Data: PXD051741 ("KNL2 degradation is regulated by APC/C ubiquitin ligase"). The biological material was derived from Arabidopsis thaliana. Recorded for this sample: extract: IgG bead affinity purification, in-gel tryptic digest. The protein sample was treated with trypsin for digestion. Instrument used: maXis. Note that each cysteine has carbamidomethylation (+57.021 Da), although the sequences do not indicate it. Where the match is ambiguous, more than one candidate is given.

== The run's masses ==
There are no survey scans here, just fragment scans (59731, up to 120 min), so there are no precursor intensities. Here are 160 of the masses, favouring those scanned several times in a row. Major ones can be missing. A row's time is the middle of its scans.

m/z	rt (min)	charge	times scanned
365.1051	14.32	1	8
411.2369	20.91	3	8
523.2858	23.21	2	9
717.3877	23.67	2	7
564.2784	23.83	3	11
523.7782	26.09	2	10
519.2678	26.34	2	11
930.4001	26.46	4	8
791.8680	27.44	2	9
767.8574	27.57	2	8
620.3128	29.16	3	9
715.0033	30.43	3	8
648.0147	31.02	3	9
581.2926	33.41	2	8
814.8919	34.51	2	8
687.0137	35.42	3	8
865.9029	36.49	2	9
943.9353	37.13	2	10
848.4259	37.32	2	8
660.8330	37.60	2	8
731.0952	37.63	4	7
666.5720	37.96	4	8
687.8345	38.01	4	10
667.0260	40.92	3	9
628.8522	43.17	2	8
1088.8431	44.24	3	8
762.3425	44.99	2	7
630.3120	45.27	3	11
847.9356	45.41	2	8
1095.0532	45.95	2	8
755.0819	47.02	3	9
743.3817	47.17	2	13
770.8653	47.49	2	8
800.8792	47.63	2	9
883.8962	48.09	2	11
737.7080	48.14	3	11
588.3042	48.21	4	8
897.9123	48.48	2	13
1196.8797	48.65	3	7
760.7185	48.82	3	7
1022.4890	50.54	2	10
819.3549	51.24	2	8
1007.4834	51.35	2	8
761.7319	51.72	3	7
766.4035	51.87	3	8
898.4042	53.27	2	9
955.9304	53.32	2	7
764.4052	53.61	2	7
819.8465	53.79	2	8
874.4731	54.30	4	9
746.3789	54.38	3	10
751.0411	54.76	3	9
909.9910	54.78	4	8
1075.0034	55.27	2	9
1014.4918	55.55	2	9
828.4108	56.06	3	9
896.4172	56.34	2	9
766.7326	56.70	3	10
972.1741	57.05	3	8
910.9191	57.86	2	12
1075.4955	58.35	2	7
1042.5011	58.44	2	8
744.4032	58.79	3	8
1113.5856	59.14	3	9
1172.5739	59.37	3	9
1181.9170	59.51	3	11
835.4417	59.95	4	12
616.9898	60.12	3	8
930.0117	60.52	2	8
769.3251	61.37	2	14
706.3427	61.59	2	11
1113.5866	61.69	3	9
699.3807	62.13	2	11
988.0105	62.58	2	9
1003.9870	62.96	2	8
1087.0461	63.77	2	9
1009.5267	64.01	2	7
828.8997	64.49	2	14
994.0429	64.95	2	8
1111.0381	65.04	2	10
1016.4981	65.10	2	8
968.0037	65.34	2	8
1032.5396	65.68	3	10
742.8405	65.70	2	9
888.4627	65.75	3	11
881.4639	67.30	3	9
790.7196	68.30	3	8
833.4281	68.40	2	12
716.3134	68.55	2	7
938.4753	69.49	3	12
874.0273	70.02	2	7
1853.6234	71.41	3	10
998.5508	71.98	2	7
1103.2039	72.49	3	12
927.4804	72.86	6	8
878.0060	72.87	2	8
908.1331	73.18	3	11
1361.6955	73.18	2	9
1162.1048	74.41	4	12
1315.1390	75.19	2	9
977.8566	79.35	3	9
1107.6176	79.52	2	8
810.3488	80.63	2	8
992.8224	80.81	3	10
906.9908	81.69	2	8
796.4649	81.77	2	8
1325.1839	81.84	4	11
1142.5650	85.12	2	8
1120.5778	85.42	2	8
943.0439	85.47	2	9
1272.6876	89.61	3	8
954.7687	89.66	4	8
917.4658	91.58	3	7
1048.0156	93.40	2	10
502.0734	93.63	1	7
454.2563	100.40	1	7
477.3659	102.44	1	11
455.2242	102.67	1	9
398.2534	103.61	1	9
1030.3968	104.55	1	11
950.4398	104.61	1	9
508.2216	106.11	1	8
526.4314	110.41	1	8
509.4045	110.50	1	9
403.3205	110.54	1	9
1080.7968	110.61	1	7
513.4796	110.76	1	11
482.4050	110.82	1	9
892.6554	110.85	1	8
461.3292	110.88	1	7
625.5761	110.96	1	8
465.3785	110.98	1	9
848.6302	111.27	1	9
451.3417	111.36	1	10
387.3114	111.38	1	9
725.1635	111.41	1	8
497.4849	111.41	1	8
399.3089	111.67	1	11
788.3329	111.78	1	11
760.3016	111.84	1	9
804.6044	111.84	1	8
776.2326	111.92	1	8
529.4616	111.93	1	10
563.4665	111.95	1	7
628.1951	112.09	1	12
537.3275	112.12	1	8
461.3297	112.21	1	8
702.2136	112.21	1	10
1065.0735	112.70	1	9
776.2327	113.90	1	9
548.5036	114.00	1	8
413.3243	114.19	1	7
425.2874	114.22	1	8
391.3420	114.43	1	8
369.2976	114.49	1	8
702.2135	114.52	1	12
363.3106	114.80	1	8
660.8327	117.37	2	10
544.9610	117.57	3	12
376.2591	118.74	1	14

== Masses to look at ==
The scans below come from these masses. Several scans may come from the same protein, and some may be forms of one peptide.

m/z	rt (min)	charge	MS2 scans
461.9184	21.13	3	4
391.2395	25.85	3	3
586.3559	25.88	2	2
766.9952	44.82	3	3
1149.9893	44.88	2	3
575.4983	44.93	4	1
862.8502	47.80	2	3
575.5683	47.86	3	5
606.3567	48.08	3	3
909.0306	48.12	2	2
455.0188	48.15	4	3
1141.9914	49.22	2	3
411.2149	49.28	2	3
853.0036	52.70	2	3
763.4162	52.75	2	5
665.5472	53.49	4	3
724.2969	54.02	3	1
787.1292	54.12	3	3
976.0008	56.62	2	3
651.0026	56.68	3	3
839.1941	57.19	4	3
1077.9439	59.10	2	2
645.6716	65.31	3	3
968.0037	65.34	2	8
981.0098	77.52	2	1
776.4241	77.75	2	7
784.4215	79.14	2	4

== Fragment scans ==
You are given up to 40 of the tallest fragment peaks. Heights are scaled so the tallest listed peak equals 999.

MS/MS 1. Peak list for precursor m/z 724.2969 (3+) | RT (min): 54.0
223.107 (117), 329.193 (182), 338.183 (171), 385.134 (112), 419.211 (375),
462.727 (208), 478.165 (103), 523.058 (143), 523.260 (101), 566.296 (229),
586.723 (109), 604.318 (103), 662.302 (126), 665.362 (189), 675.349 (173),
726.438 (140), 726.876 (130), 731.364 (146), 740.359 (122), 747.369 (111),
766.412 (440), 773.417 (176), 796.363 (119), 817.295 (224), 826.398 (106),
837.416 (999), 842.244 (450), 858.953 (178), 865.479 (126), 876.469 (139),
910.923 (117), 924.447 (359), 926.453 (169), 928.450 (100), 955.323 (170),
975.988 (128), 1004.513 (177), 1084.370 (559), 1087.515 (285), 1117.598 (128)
Peak annotations: 419.211 y7++ | 462.727 y8++ | 478.165 b8++ | 740.359 y6+ | 773.417 y7-CH4SO+ | 837.416 y7+ | 842.244 b7+ | 924.447 y8+ | 955.323 b8+ | 1084.370 b9+ | 1087.515 y9+
Peptide candidates:
1) DDDHDDELEYSPFM[Oxidation]GIEK (confidence 0.90)
Source protein: Coatomer subunit gamma (At4g34450, Q0WW26)

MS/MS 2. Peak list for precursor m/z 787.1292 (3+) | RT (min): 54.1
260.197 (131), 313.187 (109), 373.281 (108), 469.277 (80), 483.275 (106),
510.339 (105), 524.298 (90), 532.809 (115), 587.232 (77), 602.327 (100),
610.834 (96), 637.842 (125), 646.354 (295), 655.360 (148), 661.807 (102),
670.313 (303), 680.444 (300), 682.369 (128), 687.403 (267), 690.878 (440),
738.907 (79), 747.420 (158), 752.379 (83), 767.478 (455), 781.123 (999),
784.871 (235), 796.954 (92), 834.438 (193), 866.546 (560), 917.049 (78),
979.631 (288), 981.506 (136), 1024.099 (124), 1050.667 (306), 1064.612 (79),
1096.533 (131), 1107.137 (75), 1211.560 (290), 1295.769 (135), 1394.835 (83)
Peak annotations: 260.197 y2+ | 313.187 b3+ | 373.281 y3+ | 483.275 b9++ | 510.339 y4+ | 524.298 b10-NH3++ | 532.809 b10++ | 610.834 b12-H2O++ | 646.354 b13-H2O++ | 655.360 b13++ | 680.444 y6+ | 682.369 b14-NH3++ | 690.878 b14++ | 738.907 b15-NH3++ | 747.420 b15++ | 767.478 y7+ | 781.123 prec-H2O+++ | 796.954 b16++ | 866.546 y8+ | 917.049 y18++ | 979.631 y9+ | 1024.099 y20++ | 1050.667 y10+ | 1064.612 b10+ | 1107.137 b22++ | 1295.769 y13+ | 1394.835 y14+
Peptide candidates:
1) QAIVDKNPVVSSAALVSGLHLLK (confidence 0.99)
Source protein: Coatomer subunit gamma (At4g34450, Q0WW26)

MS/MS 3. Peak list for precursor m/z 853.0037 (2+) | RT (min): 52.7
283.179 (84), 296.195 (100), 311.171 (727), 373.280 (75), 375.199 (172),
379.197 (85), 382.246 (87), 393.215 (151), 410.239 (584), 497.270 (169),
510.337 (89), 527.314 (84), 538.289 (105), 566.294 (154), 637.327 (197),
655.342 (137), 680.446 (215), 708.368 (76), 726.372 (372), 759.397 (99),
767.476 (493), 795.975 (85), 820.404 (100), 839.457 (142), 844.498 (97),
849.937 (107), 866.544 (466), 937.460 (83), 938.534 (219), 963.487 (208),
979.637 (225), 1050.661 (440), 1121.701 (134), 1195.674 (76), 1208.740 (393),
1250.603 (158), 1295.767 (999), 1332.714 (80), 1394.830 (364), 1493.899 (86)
Against scan 2, the neutral mass is about 654.37 Da lighter. Recurring here: scan 2's y4+, y6+, y7+, y8+, y9+, y10+, y13+ and y14+. Shifted by that mass: that scan's b10+ to 410.239 (b4+ here).
Peak annotations: 283.179 a3+ | 296.195 int. PVV | 311.171 b3+ | 373.280 y3+ | 382.246 a4+ | 393.215 b4-NH3+ | 410.239 b4+ | 497.270 b5+ | 510.337 y4+ | 566.294 b6-H2O+ | 637.327 b7-H2O+ | 655.342 b7+ | 680.446 y6+ | 708.368 b8-H2O+ | 726.372 b8+ | 767.476 y7+ | 795.975 y16++ | 839.457 b9+ | 844.498 prec-NH3++ | 866.544 y8+ | 938.534 b10+ | 979.637 y9+ | 1050.661 y10+ | 1121.701 y11+ | 1195.674 b13+ | 1208.740 y12+ | 1295.767 y13+ | 1332.714 b14+ | 1394.830 y14+ | 1493.899 y15+
Peptide candidates:
1) NPVVSSAALVSGLHLLK (confidence 0.99)
Source protein: Coatomer subunit gamma (At4g34450, Q0WW26)

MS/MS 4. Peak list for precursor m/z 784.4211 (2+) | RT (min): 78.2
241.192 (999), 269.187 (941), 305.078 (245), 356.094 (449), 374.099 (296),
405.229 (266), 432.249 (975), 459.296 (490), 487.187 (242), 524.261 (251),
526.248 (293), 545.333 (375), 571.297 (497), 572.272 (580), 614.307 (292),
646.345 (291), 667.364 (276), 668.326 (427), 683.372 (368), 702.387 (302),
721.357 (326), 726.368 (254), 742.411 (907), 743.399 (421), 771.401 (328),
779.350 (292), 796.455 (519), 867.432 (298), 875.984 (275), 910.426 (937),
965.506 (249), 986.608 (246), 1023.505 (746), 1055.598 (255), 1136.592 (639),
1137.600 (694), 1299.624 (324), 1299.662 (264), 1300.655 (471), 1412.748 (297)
Peak annotations: 241.192 a2+ | 269.187 b2+ | 432.249 b3+ | 545.333 b4+ | 668.326 y6+ | 779.350 y7-NH3+ | 910.426 y8+ | 1023.505 y9+ | 1136.592 y10+ | 1137.600 y10+ M+1 | 1299.662 y11+ | 1412.748 y12+
Peptide candidates:
1) [Acetyl]-LLYLLNQGESFTK (confidence 0.90)
Source protein: Coatomer subunit gamma (At4g34450, Q0WW26)

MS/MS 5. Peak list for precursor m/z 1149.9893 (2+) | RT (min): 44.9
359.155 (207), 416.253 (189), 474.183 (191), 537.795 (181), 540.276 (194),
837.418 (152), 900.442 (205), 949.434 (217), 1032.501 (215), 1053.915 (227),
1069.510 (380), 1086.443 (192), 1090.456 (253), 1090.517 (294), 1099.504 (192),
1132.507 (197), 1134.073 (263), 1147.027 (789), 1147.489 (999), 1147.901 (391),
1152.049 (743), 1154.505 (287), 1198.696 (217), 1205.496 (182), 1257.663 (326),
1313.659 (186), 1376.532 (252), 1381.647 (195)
Peak annotations: 359.155 b3+ | 474.183 b4+ | 837.418 y7+ | 1069.510 y9-H2O+
Peptide candidates:
1) KDDDHDDELEYSPFM[Oxidation]GIEK (confidence 0.60)
2) anything else (confidence 0.40)
Source protein: Coatomer subunit gamma (At4g34450, Q0WW26), if the peptide is right

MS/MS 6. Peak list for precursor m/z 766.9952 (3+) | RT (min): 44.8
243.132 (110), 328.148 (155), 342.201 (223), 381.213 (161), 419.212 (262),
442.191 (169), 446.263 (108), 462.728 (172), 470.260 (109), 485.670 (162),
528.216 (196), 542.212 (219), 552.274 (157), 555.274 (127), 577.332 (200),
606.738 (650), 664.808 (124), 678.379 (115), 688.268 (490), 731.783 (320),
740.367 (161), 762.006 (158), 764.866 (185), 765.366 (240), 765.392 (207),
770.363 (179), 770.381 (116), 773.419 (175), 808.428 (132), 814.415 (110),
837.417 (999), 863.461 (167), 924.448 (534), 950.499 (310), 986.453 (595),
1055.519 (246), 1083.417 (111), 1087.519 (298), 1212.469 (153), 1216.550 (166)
Relative to scan 1, this peptide measures about 128.09 Da heavier. Recurring here: scan 1's y6+, y7+, y7++, y8+, y8++ and y9+. Shifted by that mass, divided by the ion's charge: scan 1's b8+ to 1083.417 (b9+ here), b8++ to 542.212 (b9++ here), b9+ to 1212.469 (b10+ here).
Peak annotations: 243.132 int. EL | 419.212 y7++ | 446.263 y4+ | 462.728 y8++ | 485.670 b8++ | 542.212 b9++ | 606.738 b10++ | 688.268 b11++ | 731.783 b12++ | 740.367 y6+ | 773.419 y7-CH4SO+ | 837.417 y7+ | 924.448 y8+ | 1083.417 b9+ | 1087.519 y9+ | 1212.469 b10+ | 1216.550 y10+
Peptide candidates:
1) KDDDHDDELEYSPFM[Oxidation]GIEK (confidence 0.90)
Source protein: Coatomer subunit gamma (At4g34450, Q0WW26)

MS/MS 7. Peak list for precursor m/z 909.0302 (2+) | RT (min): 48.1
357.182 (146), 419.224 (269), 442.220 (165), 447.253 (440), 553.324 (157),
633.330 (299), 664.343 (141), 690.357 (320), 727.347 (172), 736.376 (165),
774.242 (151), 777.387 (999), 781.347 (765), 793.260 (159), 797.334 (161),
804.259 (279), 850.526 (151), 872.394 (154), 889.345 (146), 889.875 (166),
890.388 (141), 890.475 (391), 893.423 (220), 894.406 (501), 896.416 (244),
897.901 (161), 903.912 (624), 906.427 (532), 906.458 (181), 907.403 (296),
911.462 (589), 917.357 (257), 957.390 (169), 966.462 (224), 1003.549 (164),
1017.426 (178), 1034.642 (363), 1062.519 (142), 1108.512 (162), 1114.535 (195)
Peak annotations: 419.224 b8-NH3++ | 553.324 y4+ | 850.526 y7+ | 1034.642 y9+
Peptide candidates:
1) SALVQFHALALLHQIR (confidence 0.60)
2) anything else (confidence 0.40)
Source protein: Coatomer subunit gamma (At4g34450, Q0WW26), if the peptide is right

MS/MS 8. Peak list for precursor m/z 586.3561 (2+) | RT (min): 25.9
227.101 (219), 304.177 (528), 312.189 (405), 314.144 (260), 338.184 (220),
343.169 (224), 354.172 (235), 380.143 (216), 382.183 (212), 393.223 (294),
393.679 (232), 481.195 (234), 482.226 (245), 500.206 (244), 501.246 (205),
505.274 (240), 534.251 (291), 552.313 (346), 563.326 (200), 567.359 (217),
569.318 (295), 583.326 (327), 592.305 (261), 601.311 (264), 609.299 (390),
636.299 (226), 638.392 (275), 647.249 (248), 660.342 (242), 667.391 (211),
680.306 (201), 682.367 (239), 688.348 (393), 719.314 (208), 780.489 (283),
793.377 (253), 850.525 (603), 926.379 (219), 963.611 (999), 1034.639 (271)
Peak annotations: 304.177 b3-H2O+ | 393.223 b4+ | 850.525 y7+ | 963.611 y8+ | 1034.639 y9+
Peptide candidates:
1) HALALLHQIR (confidence 0.70)
2) anything else (confidence 0.30)
Source protein: Coatomer subunit gamma (At4g34450, Q0WW26), if the peptide is right

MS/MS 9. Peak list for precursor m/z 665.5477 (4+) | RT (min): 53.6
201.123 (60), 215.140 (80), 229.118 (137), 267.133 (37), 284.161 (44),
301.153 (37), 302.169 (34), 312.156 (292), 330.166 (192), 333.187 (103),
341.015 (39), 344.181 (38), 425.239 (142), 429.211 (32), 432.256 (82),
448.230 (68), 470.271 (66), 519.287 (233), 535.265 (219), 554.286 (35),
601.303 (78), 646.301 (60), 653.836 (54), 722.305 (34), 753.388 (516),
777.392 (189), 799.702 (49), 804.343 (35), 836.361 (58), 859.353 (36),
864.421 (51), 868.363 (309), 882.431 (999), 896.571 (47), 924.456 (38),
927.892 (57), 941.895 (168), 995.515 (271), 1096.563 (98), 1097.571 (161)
Peak annotations: 312.156 int. LES-H2O | 330.166 int. LES | 448.230 y3+ | 535.265 y4+ | 646.301 y5-H2O+ | 722.305 b13++ | 777.392 y6+ | 799.702 y20+++ | 859.353 b15-H2O++ | 864.421 y13-H2O++ | 868.363 b15++ | 924.456 y7+ | 941.895 b16++
Peptide candidates:
1) DM[Oxidation]ANHGQSGERPFYEFLESCLR (confidence 0.90)
Source protein: Coatomer subunit gamma (At4g34450, Q0WW26)

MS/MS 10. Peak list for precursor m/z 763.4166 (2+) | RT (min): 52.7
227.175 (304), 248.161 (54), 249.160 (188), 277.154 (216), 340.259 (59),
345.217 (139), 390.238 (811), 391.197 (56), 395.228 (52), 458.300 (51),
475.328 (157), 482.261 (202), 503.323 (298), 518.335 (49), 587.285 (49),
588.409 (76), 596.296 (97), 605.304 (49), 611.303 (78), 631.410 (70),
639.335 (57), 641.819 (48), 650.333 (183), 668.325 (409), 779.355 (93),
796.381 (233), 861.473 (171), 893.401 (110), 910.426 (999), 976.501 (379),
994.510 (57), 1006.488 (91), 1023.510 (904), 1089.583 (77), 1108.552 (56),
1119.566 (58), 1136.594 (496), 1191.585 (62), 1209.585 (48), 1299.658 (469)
Compared with scan 4, the neutral mass is about 42.01 Da lighter. Recurring here: scan 4's y6+, y8+, y9+, y10+ and y11+. Shifted by that mass: scan 4's b2+ to 227.175, b3+ to 390.238, b4+ to 503.323.
Peak annotations: 227.175 b2+ | 248.161 y2+ | 249.160 int. LY-CO | 277.154 int. LY | 390.238 b3+ | 395.228 y3+ | 475.328 a4+ | 482.261 y4+ | 503.323 b4+ | 611.303 y5+ | 641.819 y11-NH3++ | 650.333 y11++ | 668.325 y6+ | 779.355 y7-NH3+ | 796.381 y7+ | 893.401 y8-NH3+ | 910.426 y8+ | 1006.488 y9-NH3+ | 1023.510 y9+ | 1119.566 y10-NH3+ | 1136.594 y10+ | 1299.658 y11+
Peptide candidates:
1) LLYLLNQGESFTK (confidence 0.99)
Source protein: Coatomer subunit gamma (At4g34450, Q0WW26)

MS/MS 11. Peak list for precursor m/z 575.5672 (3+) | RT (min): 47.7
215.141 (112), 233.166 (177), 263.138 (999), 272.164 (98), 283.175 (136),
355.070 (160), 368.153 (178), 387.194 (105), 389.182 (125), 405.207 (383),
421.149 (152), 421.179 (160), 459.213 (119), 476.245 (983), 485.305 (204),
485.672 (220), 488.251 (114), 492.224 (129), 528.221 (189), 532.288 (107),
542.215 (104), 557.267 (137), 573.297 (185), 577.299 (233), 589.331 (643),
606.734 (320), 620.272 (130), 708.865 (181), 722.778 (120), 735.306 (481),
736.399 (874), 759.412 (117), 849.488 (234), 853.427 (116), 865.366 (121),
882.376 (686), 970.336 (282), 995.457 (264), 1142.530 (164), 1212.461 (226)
Compared with scan 6, this peptide measures about 574.28 Da lighter. The peaks in common include scan 6's b8++, b9++, b10+ and b10++. Moved by the same mass: that scan's y7+ to 263.138 (y2+ here).
Peak annotations: 263.138 y2+ | 421.149 b7++ | 485.672 b8++ | 542.215 b9++ | 606.734 b10++ | 722.778 b12-H2O++ | 970.336 b8+ | 1212.461 b10+
Peptide candidates:
1) KDDDHDDELEYSPF (confidence 0.75)
2) anything else (confidence 0.25)
Source protein: Coatomer subunit gamma (At4g34450, Q0WW26), if the peptide is right

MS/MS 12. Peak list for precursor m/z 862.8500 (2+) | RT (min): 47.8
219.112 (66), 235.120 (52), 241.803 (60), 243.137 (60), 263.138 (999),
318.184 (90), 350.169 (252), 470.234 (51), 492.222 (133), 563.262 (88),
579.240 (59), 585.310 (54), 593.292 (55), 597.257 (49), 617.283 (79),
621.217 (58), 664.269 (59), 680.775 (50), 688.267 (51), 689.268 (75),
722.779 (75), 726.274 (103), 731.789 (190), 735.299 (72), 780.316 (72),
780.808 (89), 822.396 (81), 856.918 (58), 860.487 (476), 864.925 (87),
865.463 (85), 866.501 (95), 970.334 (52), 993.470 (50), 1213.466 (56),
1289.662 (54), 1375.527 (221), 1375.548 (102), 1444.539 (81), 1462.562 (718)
Against scan 6, this peptide measures about 574.28 Da lighter. Shared peaks include scan 6's b11++ and b12++. Shifted by that mass: scan 6's y7+ to 263.138 (y2+ here), y8+ to 350.169 (y3+ here).
Peak annotations: 263.138 y2+ | 350.169 y3+ | 688.267 b11++ | 722.779 b12-H2O++ | 726.274 b6+ | 731.789 b12++ | 780.316 b13++ | 970.334 b8+ | 1375.527 b11+ | 1444.539 b12-H2O+ | 1462.562 b12+
Peptide candidates:
1) KDDDHDDELEYSPF (confidence 0.85)
2) anything else (confidence 0.15)
Source protein: Coatomer subunit gamma (At4g34450, Q0WW26)

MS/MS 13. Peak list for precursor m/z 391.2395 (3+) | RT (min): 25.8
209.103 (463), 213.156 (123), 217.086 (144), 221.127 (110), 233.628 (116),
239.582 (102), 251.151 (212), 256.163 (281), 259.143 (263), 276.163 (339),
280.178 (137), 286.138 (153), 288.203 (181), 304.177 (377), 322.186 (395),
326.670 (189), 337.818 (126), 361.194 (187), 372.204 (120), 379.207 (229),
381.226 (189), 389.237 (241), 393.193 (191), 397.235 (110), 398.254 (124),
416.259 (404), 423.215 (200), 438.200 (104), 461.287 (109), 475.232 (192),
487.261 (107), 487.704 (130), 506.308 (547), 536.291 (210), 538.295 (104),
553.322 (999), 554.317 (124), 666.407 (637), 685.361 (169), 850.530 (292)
Peak annotations: 209.103 b2+ | 251.151 int. LH | 288.203 y2+ | 304.177 b3-H2O+ | 322.186 b3+ | 379.207 int. LHQ | 398.254 y3-H2O+ | 416.259 y3+ | 506.308 b5+ | 536.291 y4-NH3+ | 553.322 y4+ | 666.407 y5+ | 850.530 y7+
Peptide candidates:
1) HALALLHQIR (confidence 0.99)
Source protein: Coatomer subunit gamma (At4g34450, Q0WW26)

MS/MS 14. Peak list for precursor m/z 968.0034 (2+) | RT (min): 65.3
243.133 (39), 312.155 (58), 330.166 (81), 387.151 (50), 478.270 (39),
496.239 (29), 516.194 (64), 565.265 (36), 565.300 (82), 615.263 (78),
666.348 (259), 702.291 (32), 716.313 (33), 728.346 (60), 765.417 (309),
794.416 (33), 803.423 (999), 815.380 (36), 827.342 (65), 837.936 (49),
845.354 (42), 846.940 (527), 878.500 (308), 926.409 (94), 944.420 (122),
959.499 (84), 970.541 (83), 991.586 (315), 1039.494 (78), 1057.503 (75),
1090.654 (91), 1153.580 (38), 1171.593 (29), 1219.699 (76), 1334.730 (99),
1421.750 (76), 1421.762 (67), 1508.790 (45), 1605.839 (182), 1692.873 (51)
Peak annotations: 243.133 b2+ | 312.155 b3-H2O+ | 330.166 b3+ | 387.151 int. PSSD | 478.270 y4+ | 496.239 b5-H2O+ | 516.194 int. PSSDE | 565.300 y5+ | 615.263 int. PSSDEV | 666.348 y6+ | 716.313 b7+ | 765.417 y7+ | 794.416 y15-H2O++ | 803.423 y15++ | 827.342 b8-H2O+ | 837.936 y16-H2O++ | 845.354 b8+ | 846.940 y16++ | 878.500 y8+ | 926.409 b9-H2O+ | 944.420 b9+ | 959.499 prec-NH3++ | 991.586 y9+ | 1039.494 b10-H2O+ | 1057.503 b10+ | 1090.654 y10+ | 1219.699 y11+ | 1334.730 y12+ | 1421.750 y13+ | 1508.790 y14+ | 1605.839 y15+ | 1692.873 y16+
Peptide candidates:
1) ELSPSSDEVIIVTSSLMK (confidence 0.99)
Source protein: Coatomer subunit gamma (At4g34450, Q0WW26)

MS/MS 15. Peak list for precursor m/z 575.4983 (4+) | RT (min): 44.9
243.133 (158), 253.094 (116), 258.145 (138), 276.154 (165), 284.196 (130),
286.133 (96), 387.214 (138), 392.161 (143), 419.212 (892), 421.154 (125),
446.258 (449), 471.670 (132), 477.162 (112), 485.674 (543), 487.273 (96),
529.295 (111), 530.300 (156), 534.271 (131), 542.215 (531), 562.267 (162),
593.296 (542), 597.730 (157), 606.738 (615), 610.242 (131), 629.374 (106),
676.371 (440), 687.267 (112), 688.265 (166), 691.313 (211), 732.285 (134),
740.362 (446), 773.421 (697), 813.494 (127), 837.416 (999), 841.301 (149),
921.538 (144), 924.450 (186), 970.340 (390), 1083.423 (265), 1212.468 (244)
The same neutral mass as scan 6, in a different charge state and at about the same time. The peaks in common include scan 6's b10+, b10++, b11++, y4+, y6+, y7+, y7++ and y8+.
Peak annotations: 243.133 int. EL | 253.094 int. DH | 258.145 y2-H2O+ | 276.154 y2+ | 387.214 y7-CH4SO++ | 392.161 int. PFM[Oxidation] | 419.212 y7++ | 421.154 b7++ | 446.258 y4+ | 477.162 b8-NH3++ | 485.674 b8++ | 529.295 y5-CH4SO+ | 542.215 b9++ | 562.267 int. PFM[Oxidation]GI | 593.296 y5+ | 597.730 b10-H2O++ | 606.738 b10++ | 676.371 y6-CH4SO+ | 688.265 b11++ | 691.313 int. PFM[Oxidation]GIE | 740.362 y6+ | 773.421 y7-CH4SO+ | 837.416 y7+ | 841.301 b7+ | 924.450 y8+ | 970.340 b8+ | 1083.423 b9+ | 1212.468 b10+
Peptide candidates:
1) KDDDHDDELEYSPFM[Oxidation]GIEK (confidence 0.99)
Source protein: Coatomer subunit gamma (At4g34450, Q0WW26)

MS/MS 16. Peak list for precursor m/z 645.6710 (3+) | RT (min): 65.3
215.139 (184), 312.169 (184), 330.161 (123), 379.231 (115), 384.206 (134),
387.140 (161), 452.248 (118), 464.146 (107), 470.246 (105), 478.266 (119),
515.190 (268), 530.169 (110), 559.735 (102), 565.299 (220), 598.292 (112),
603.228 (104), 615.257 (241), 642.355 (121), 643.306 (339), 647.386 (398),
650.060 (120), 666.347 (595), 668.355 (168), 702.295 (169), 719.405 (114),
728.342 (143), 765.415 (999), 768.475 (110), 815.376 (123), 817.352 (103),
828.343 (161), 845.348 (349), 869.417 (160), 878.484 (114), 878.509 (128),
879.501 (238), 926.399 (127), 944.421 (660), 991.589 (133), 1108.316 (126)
Same neutral mass as scan 14, at another charge and at about the same time. Shared peaks include scan 14's b8+, b9+, y4+, y5+, y6+, y7+, y8+ and y9+.
Peak annotations: 215.139 a2+ | 330.161 b3+ | 478.266 y4+ | 565.299 y5+ | 615.257 int. PSSDEV | 666.347 y6+ | 765.415 y7+ | 817.352 a8+ | 845.348 b8+ | 878.509 y8+ | 926.399 b9-H2O+ | 944.421 b9+ | 991.589 y9+
Peptide candidates:
1) ELSPSSDEVIIVTSSLMK (confidence 0.90)
Source protein: Coatomer subunit gamma (At4g34450, Q0WW26)

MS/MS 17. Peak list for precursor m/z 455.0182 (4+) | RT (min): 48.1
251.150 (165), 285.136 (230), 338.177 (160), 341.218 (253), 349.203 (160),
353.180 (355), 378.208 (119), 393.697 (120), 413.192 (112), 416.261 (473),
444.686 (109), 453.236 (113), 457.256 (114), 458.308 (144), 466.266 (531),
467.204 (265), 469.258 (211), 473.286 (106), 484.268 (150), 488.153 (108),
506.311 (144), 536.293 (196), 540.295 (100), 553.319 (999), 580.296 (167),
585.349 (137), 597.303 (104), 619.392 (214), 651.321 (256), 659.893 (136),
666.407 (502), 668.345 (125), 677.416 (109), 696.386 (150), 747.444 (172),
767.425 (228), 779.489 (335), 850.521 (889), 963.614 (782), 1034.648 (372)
Against scan 13, this peptide measures about 645.35 Da heavier. Shared peaks include that scan's y3+, y4+, y5+ and y7+.
Peak annotations: 251.150 int. LH | 285.136 int. FH | 341.218 int. LVQ | 413.192 int. QFH | 416.261 y3+ | 469.258 int. FHAL | 484.268 b9++ | 536.293 y4-NH3+ | 553.319 y4+ | 659.893 y11++ | 666.407 y5+ | 779.489 y6+ | 850.521 y7+ | 963.614 y8+ | 1034.648 y9+
Peptide candidates:
1) SALVQFHALALLHQIR (confidence 0.99)
Source protein: Coatomer subunit gamma (At4g34450, Q0WW26)

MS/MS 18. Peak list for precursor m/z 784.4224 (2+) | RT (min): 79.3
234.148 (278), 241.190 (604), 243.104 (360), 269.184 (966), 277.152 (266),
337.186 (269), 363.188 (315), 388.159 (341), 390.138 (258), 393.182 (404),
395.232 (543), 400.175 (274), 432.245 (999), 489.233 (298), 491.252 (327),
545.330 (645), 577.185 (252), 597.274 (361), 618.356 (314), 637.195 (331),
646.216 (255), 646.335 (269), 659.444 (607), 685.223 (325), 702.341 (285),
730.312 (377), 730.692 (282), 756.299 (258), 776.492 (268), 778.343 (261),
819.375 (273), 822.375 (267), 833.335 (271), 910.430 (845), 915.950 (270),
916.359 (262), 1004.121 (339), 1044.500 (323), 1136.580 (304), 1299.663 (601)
Peak annotations: 241.190 a2+ | 269.184 b2+ | 395.232 y3+ | 432.245 b3+ | 545.330 b4+ | 910.430 y8+ | 1136.580 y10+ | 1299.663 y11+
Peptide candidates:
1) [Acetyl]-LLYLLNQGESFTK (confidence 0.40)
2) anything else (confidence 0.60)
Source protein: Coatomer subunit gamma (At4g34450, Q0WW26), if the peptide is right

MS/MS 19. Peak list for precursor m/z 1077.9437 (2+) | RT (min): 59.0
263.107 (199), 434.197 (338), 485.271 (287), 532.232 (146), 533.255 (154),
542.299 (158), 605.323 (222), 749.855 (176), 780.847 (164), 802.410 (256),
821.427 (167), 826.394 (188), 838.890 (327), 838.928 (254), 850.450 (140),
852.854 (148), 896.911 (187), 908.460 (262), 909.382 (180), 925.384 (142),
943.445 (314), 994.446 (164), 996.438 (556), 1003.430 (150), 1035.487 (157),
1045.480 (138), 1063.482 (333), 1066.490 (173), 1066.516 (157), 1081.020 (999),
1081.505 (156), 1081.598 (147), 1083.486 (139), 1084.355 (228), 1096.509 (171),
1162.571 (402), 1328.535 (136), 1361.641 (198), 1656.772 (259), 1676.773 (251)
Compared with scan 1, this peptide measures about 16.00 Da lighter. The peaks in common include scan 1's b9+. Shifted by that mass: that scan's y7+ to 821.427, y8+ to 908.460.
Peak annotations: 821.427 y7+ | 908.460 y8+ | 1084.355 b9+
Peptide candidates:
1) DDDHDDELEYSPFMGIEK (confidence 0.60)
2) anything else (confidence 0.40)
Source protein: Coatomer subunit gamma (At4g34450, Q0WW26), if the peptide is right

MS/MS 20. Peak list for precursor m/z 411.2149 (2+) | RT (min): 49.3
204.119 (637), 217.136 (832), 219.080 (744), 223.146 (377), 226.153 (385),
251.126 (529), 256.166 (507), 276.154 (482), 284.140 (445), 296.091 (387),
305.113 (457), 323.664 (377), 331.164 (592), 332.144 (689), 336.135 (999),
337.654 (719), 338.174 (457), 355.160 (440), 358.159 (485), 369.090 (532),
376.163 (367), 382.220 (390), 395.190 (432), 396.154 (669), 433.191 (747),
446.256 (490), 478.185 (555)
Peak annotations: 217.136 a2+ | 276.154 y2+ | 336.135 int. FMG | 358.159 b3-H2O+ | 376.163 b3+ | 433.191 b4+ | 446.256 y4+
Peptide candidates:
1) PFMGIEK (confidence 0.75)
2) anything else (confidence 0.25)
Source protein: Coatomer subunit gamma (At4g34450, Q0WW26), if the peptide is right

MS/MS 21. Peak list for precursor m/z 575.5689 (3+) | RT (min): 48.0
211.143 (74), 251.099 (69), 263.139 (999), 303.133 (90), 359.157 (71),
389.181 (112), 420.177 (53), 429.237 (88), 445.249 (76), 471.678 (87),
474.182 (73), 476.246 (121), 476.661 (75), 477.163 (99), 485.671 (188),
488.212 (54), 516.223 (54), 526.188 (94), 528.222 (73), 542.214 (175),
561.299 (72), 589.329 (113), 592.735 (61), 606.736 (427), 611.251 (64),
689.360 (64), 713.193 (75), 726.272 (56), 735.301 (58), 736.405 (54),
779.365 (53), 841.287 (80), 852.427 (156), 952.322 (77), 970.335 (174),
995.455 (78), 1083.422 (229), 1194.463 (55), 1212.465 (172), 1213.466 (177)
The same neutral mass as scan 12, in a different charge state and at about the same time. Recurring here: that scan's b6+, b8+ and y2+.
Peak annotations: 263.139 y2+ | 359.157 b3+ | 474.182 b4+ | 477.163 b8-NH3++ | 485.671 b8++ | 542.214 b9++ | 606.736 b10++ | 726.272 b6+ | 841.287 b7+ | 952.322 b8-H2O+ | 970.335 b8+ | 1083.422 b9+ | 1194.463 b10-H2O+ | 1212.465 b10+ | 1213.466 b10+ M+1
Peptide candidates:
1) KDDDHDDELEYSPF (confidence 0.99)
Source protein: Coatomer subunit gamma (At4g34450, Q0WW26)

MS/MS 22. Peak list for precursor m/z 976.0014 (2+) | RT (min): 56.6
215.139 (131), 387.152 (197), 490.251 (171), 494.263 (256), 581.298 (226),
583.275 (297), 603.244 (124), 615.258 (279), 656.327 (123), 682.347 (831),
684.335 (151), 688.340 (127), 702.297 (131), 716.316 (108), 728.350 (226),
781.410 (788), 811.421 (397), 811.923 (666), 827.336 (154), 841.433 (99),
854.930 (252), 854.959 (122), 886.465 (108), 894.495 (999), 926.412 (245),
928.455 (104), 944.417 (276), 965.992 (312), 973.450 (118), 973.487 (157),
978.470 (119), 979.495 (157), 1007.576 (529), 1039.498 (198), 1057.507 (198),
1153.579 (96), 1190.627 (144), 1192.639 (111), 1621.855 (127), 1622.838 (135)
Against scan 14, the neutral mass is about 16.00 Da heavier. Shared peaks include that scan's b7+, b9+ and b10+. Shifted by that mass: that scan's y4+ to 494.263, y5+ to 581.298, y6+ to 682.347, y7+ to 781.410, y8+ to 894.495.
Peak annotations: 215.139 a2+ | 387.152 int. PSSD | 494.263 y4+ | 581.298 y5+ | 583.275 b6-H2O+ | 615.258 int. PSSDEV | 682.347 y6+ | 716.316 b7+ | 781.410 y7+ | 811.421 y15++ | 811.923 y15++ M+1 | 827.336 b8-H2O+ | 854.930 y16++ | 894.495 y8+ | 926.412 b9-H2O+ | 944.417 b9+ | 1007.576 y9+ | 1039.498 b10-H2O+ | 1057.507 b10+ | 1621.855 y15+
Peptide candidates:
1) ELSPSSDEVIIVTSSLM[Oxidation]K (confidence 0.99)
Source protein: Coatomer subunit gamma (At4g34450, Q0WW26)

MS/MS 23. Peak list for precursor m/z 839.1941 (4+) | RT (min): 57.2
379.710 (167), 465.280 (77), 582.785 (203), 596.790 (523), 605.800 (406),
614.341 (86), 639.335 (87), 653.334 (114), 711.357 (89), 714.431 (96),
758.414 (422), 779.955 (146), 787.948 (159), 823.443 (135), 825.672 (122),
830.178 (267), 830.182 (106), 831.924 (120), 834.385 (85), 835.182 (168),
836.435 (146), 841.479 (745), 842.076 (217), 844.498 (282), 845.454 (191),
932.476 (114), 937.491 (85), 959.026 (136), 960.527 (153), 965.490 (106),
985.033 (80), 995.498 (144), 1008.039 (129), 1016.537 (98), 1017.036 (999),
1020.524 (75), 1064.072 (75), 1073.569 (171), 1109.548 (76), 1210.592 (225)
Peak annotations: no ion series assigned
Peptide candidates: not identified

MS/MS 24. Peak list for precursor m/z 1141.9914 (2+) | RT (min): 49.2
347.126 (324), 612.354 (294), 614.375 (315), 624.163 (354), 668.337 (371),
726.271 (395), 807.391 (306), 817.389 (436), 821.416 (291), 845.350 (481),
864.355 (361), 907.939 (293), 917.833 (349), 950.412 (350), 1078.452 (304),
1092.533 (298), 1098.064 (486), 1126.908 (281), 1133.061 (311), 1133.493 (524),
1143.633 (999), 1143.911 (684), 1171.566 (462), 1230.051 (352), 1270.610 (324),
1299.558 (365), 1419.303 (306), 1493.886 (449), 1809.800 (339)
Peak annotations: 726.271 b6+ | 821.416 y7+ | 1133.493 prec-NH3++ | 1809.800 y15+
Peptide candidates:
1) KDDDHDDELEYSPFMGIEK (confidence 0.60)
2) anything else (confidence 0.40)
Source protein: Coatomer subunit gamma (At4g34450, Q0WW26), if the peptide is right

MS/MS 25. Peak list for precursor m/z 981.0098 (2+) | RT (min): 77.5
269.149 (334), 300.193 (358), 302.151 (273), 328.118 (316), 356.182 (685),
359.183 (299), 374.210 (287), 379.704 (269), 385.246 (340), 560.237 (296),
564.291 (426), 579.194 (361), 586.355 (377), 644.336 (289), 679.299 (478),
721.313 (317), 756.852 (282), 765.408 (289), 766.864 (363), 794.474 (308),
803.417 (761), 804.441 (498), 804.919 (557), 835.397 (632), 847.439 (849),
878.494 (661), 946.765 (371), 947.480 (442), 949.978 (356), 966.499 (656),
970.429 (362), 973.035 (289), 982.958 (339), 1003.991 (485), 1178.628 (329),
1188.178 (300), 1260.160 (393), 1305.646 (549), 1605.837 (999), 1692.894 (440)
Peak annotations: 269.149 b2+ | 356.182 b3+ | 374.210 y3-NH3+ | 765.408 y7+ | 803.417 y15++ | 878.494 y8+ | 970.429 b9+ | 1605.837 y15+ | 1692.894 y16+
Peptide candidates:
1) [Delta:H(2)C(2)]-ELSPSSDEVIIVTSSLMK (confidence 0.40)
2) anything else (confidence 0.60)
Source protein: Coatomer subunit gamma (At4g34450, Q0WW26), if the peptide is right

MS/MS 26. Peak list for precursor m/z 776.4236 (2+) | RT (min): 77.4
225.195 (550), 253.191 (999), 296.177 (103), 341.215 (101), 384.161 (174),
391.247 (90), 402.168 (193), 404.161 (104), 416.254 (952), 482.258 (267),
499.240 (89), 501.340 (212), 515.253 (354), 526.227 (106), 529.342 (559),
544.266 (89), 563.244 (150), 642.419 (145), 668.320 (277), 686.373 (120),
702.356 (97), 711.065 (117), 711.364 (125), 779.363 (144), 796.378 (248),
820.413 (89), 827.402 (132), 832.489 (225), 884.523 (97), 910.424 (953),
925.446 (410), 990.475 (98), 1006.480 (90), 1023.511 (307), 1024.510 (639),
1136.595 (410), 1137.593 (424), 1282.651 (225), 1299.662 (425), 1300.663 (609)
Relative to scan 10, this peptide measures about 26.01 Da heavier. Shared peaks include that scan's y4+, y6+, y7+, y8+, y9+, y10+ and y11+. Moved by the same mass: that scan's b2+ to 253.191, b3+ to 416.254, b4+ to 529.342.
Peak annotations: 225.195 a2+ | 253.191 b2+ | 341.215 int. LLN | 416.254 b3+ | 482.258 y4+ | 501.340 a4+ | 529.342 b4+ | 642.419 b5+ | 668.320 y6+ | 779.363 y7-NH3+ | 796.378 y7+ | 884.523 b7+ | 910.424 y8+ | 1006.480 y9-NH3+ | 1023.511 y9+ | 1136.595 y10+ | 1137.593 y10+ M+1 | 1282.651 y11-NH3+ | 1299.662 y11+ | 1300.663 y11+ M+1
Peptide candidates:
1) [Delta:H(2)C(2)]-LLYLLNQGESFTK (confidence 0.85)
2) anything else (confidence 0.15)
Source protein: Coatomer subunit gamma (At4g34450, Q0WW26)

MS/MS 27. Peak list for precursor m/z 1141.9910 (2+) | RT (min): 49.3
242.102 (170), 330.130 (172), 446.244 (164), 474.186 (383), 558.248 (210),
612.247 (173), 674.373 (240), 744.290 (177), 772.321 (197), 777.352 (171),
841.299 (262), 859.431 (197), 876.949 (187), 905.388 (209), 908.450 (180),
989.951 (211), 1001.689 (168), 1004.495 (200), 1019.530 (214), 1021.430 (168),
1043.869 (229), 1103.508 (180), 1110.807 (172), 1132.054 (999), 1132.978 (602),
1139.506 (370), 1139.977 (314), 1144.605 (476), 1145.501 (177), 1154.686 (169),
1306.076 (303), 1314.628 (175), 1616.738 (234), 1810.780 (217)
Peak annotations: 474.186 b4+ | 841.299 b7+ | 905.388 y15++ | 908.450 y8+ | 1132.978 prec-H2O++
Peptide candidates:
1) KDDDHDDELEYSPFMGIEK (confidence 0.60)
2) anything else (confidence 0.40)
Source protein: Coatomer subunit gamma (At4g34450, Q0WW26), if the peptide is right

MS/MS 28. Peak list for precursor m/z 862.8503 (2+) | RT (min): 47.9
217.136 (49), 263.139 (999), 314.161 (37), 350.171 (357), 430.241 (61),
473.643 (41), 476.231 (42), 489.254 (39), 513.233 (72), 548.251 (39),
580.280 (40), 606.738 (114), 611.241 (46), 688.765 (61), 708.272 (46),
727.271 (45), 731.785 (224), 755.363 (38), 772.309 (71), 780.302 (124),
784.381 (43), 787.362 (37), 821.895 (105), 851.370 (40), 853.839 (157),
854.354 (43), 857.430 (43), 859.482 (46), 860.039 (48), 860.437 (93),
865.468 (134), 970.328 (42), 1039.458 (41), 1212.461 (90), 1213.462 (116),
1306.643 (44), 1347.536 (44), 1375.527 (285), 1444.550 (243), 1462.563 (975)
Same precursor as scan 12 and at about the same time. Recurring here: that scan's b8+, b11+, b12+, b12++, b13++, y2+ and y3+.
Peak annotations: 263.139 y2+ | 350.171 y3+ | 513.233 y4+ | 606.738 b10++ | 611.241 b5+ | 731.785 b12++ | 755.363 y6+ | 780.302 b13++ | 853.839 prec-H2O++ | 970.328 b8+ | 1212.461 b10+ | 1213.462 b10+ M+1 | 1347.536 a11+ | 1375.527 b11+ | 1444.550 b12-H2O+ | 1462.563 b12+
Peptide candidates:
1) KDDDHDDELEYSPF (confidence 0.90)
Source protein: Coatomer subunit gamma (At4g34450, Q0WW26)

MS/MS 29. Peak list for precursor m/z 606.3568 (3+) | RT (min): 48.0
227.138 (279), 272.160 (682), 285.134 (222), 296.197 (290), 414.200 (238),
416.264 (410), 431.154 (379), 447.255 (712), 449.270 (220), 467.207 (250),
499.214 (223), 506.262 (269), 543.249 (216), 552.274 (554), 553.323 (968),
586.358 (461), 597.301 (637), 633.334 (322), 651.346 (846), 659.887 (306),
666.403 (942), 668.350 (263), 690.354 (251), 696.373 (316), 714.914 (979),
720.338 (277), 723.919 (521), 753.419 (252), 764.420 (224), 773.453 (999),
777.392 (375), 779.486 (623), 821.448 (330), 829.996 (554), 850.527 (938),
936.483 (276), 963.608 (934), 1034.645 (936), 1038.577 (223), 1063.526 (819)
The same neutral mass as scan 17, at another charge and at about the same time. The peaks in common include that scan's y3+, y4+, y5+, y6+, y7+, y8+, y9+ and y11++.
Peak annotations: 272.160 b3+ | 285.134 int. FH | 416.264 y3+ | 553.323 y4+ | 586.358 y10++ | 659.887 y11++ | 666.403 y5+ | 723.919 y12++ | 773.453 y13++ | 779.486 y6+ | 829.996 y14++ | 850.527 y7+ | 963.608 y8+ | 1034.645 y9+ | 1038.577 b10+
Peptide candidates:
1) SALVQFHALALLHQIR (confidence 0.99)
Source protein: Coatomer subunit gamma (At4g34450, Q0WW26)

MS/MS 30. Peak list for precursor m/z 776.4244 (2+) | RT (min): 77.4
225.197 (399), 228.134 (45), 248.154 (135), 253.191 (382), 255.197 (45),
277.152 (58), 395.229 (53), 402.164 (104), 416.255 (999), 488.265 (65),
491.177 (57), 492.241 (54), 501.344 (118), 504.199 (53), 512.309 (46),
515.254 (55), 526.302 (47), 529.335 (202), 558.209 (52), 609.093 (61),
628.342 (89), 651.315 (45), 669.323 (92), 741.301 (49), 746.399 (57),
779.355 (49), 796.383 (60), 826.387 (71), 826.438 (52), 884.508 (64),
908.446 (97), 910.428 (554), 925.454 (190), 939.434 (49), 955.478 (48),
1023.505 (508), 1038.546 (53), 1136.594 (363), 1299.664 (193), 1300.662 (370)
The same precursor as scan 26 and at about the same time. Recurring here: scan 26's b2+, b3+, b4+, y7+, y8+, y9+, y10+ and y11+.
Peak annotations: 225.197 a2+ | 228.134 int. LN | 253.191 b2+ | 277.152 int. LY | 395.229 y3+ | 402.164 int. QGES | 416.255 b3+ | 501.344 a4+ | 529.335 b4+ | 779.355 y7-NH3+ | 796.383 y7+ | 910.428 y8+ | 1023.505 y9+ | 1136.594 y10+ | 1299.664 y11+
Peptide candidates:
1) [Delta:H(2)C(2)]-LLYLLNQGESFTK (confidence 0.85)
2) anything else (confidence 0.15)
Source protein: Coatomer subunit gamma (At4g34450, Q0WW26)

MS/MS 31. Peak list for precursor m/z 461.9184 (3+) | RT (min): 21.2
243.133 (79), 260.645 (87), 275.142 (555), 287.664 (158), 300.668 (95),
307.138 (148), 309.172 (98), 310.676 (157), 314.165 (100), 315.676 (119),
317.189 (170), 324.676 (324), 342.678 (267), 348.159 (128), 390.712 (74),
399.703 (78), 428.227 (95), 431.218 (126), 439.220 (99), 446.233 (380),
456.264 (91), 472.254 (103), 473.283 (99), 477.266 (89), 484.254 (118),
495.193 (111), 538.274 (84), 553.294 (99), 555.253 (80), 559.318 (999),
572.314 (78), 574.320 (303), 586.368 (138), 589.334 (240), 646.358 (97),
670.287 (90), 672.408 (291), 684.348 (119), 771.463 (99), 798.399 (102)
Peak annotations: 307.138 b5++ | 317.189 y3+ | 348.159 b6-NH3++ | 428.227 y4-H2O+ | 446.233 y4+ | 559.318 y5+ | 672.408 y6+ | 771.463 y7+
Peptide candidates:
1) HKAEM[Oxidation]VILEAAR (confidence 0.90)
Source protein: Coatomer subunit gamma (At4g34450, Q0WW26)

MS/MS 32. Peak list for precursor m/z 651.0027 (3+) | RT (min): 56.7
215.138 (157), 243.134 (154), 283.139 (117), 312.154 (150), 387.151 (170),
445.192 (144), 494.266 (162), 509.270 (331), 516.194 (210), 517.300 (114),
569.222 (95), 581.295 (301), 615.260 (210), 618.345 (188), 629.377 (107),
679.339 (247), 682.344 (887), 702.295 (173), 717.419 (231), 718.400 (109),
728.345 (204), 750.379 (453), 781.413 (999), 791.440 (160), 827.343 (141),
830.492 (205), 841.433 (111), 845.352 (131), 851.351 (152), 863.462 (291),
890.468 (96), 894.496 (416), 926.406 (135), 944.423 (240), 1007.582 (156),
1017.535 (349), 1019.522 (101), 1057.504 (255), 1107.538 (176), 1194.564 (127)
Same neutral mass as scan 22, at another charge and at about the same time. The peaks in common include that scan's b9+, b10+, y4+, y5+, y6+, y7+, y8+ and y9+.
Peak annotations: 215.138 a2+ | 243.134 b2+ | 312.154 b3-H2O+ | 387.151 int. PSSD | 494.266 y4+ | 516.194 int. PSSDE | 517.300 y5-CH4SO+ | 581.295 y5+ | 615.260 int. PSSDEV | 618.345 y11++ | 682.344 y6+ | 717.419 y7-CH4SO+ | 781.413 y7+ | 827.343 b8-H2O+ | 845.352 b8+ | 894.496 y8+ | 926.406 b9-H2O+ | 944.423 b9+ | 1007.582 y9+ | 1057.504 b10+
Peptide candidates:
1) ELSPSSDEVIIVTSSLM[Oxidation]K (confidence 0.99)
Source protein: Coatomer subunit gamma (At4g34450, Q0WW26)

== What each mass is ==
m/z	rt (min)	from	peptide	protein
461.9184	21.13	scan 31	HKAEM[Oxidation]VILEAAR	At4g34450
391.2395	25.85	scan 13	HALALLHQIR	At4g34450
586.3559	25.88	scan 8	HALALLHQIR (uncertain)	At4g34450, if the peptide is right
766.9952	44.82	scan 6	KDDDHDDELEYSPFM[Oxidation]GIEK	At4g34450
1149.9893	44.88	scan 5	KDDDHDDELEYSPFM[Oxidation]GIEK (uncertain)	At4g34450, if the peptide is right
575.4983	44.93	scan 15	KDDDHDDELEYSPFM[Oxidation]GIEK	At4g34450
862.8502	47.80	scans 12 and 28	KDDDHDDELEYSPF	At4g34450
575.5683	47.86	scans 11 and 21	KDDDHDDELEYSPF	At4g34450
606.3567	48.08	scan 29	SALVQFHALALLHQIR	At4g34450
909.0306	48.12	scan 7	SALVQFHALALLHQIR (uncertain)	At4g34450, if the peptide is right
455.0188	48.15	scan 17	SALVQFHALALLHQIR	At4g34450
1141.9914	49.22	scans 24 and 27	KDDDHDDELEYSPFMGIEK (uncertain)	At4g34450, if the peptide is right
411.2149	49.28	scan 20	PFMGIEK (uncertain)	At4g34450, if the peptide is right
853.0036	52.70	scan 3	NPVVSSAALVSGLHLLK	At4g34450
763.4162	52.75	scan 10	LLYLLNQGESFTK	At4g34450
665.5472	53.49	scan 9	DM[Oxidation]ANHGQSGERPFYEFLESCLR	At4g34450
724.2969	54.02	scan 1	DDDHDDELEYSPFM[Oxidation]GIEK	At4g34450
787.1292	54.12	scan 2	QAIVDKNPVVSSAALVSGLHLLK	At4g34450
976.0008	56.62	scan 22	ELSPSSDEVIIVTSSLM[Oxidation]K	At4g34450
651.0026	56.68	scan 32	ELSPSSDEVIIVTSSLM[Oxidation]K	At4g34450
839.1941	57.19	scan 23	unknown	-
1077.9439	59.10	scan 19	DDDHDDELEYSPFMGIEK (uncertain)	At4g34450, if the peptide is right
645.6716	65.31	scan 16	ELSPSSDEVIIVTSSLMK	At4g34450
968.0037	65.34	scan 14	ELSPSSDEVIIVTSSLMK	At4g34450
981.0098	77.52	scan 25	[Delta:H(2)C(2)]-ELSPSSDEVIIVTSSLMK (only a guess)	At4g34450, if the peptide is right
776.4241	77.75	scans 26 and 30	[Delta:H(2)C(2)]-LLYLLNQGESFTK	At4g34450
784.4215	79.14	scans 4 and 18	[Acetyl]-LLYLLNQGESFTK	At4g34450

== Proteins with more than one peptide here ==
- Scans 1, 2, 3, 4, 6, 9, 10, 12, 13, 14, 15, 16, 17, 21, 22, 26, 28, 29, 30, 31 and 32: 11 peptides of Coatomer subunit gamma (At4g34450, Q0WW26). These scans cover residues 8-26, 53-65, 96-113, 148-170, 191-206 and 244-277 of its 886 residues. Scans 5, 7, 8, 11, 18, 19, 20, 24, 25 and 27 may belong here too.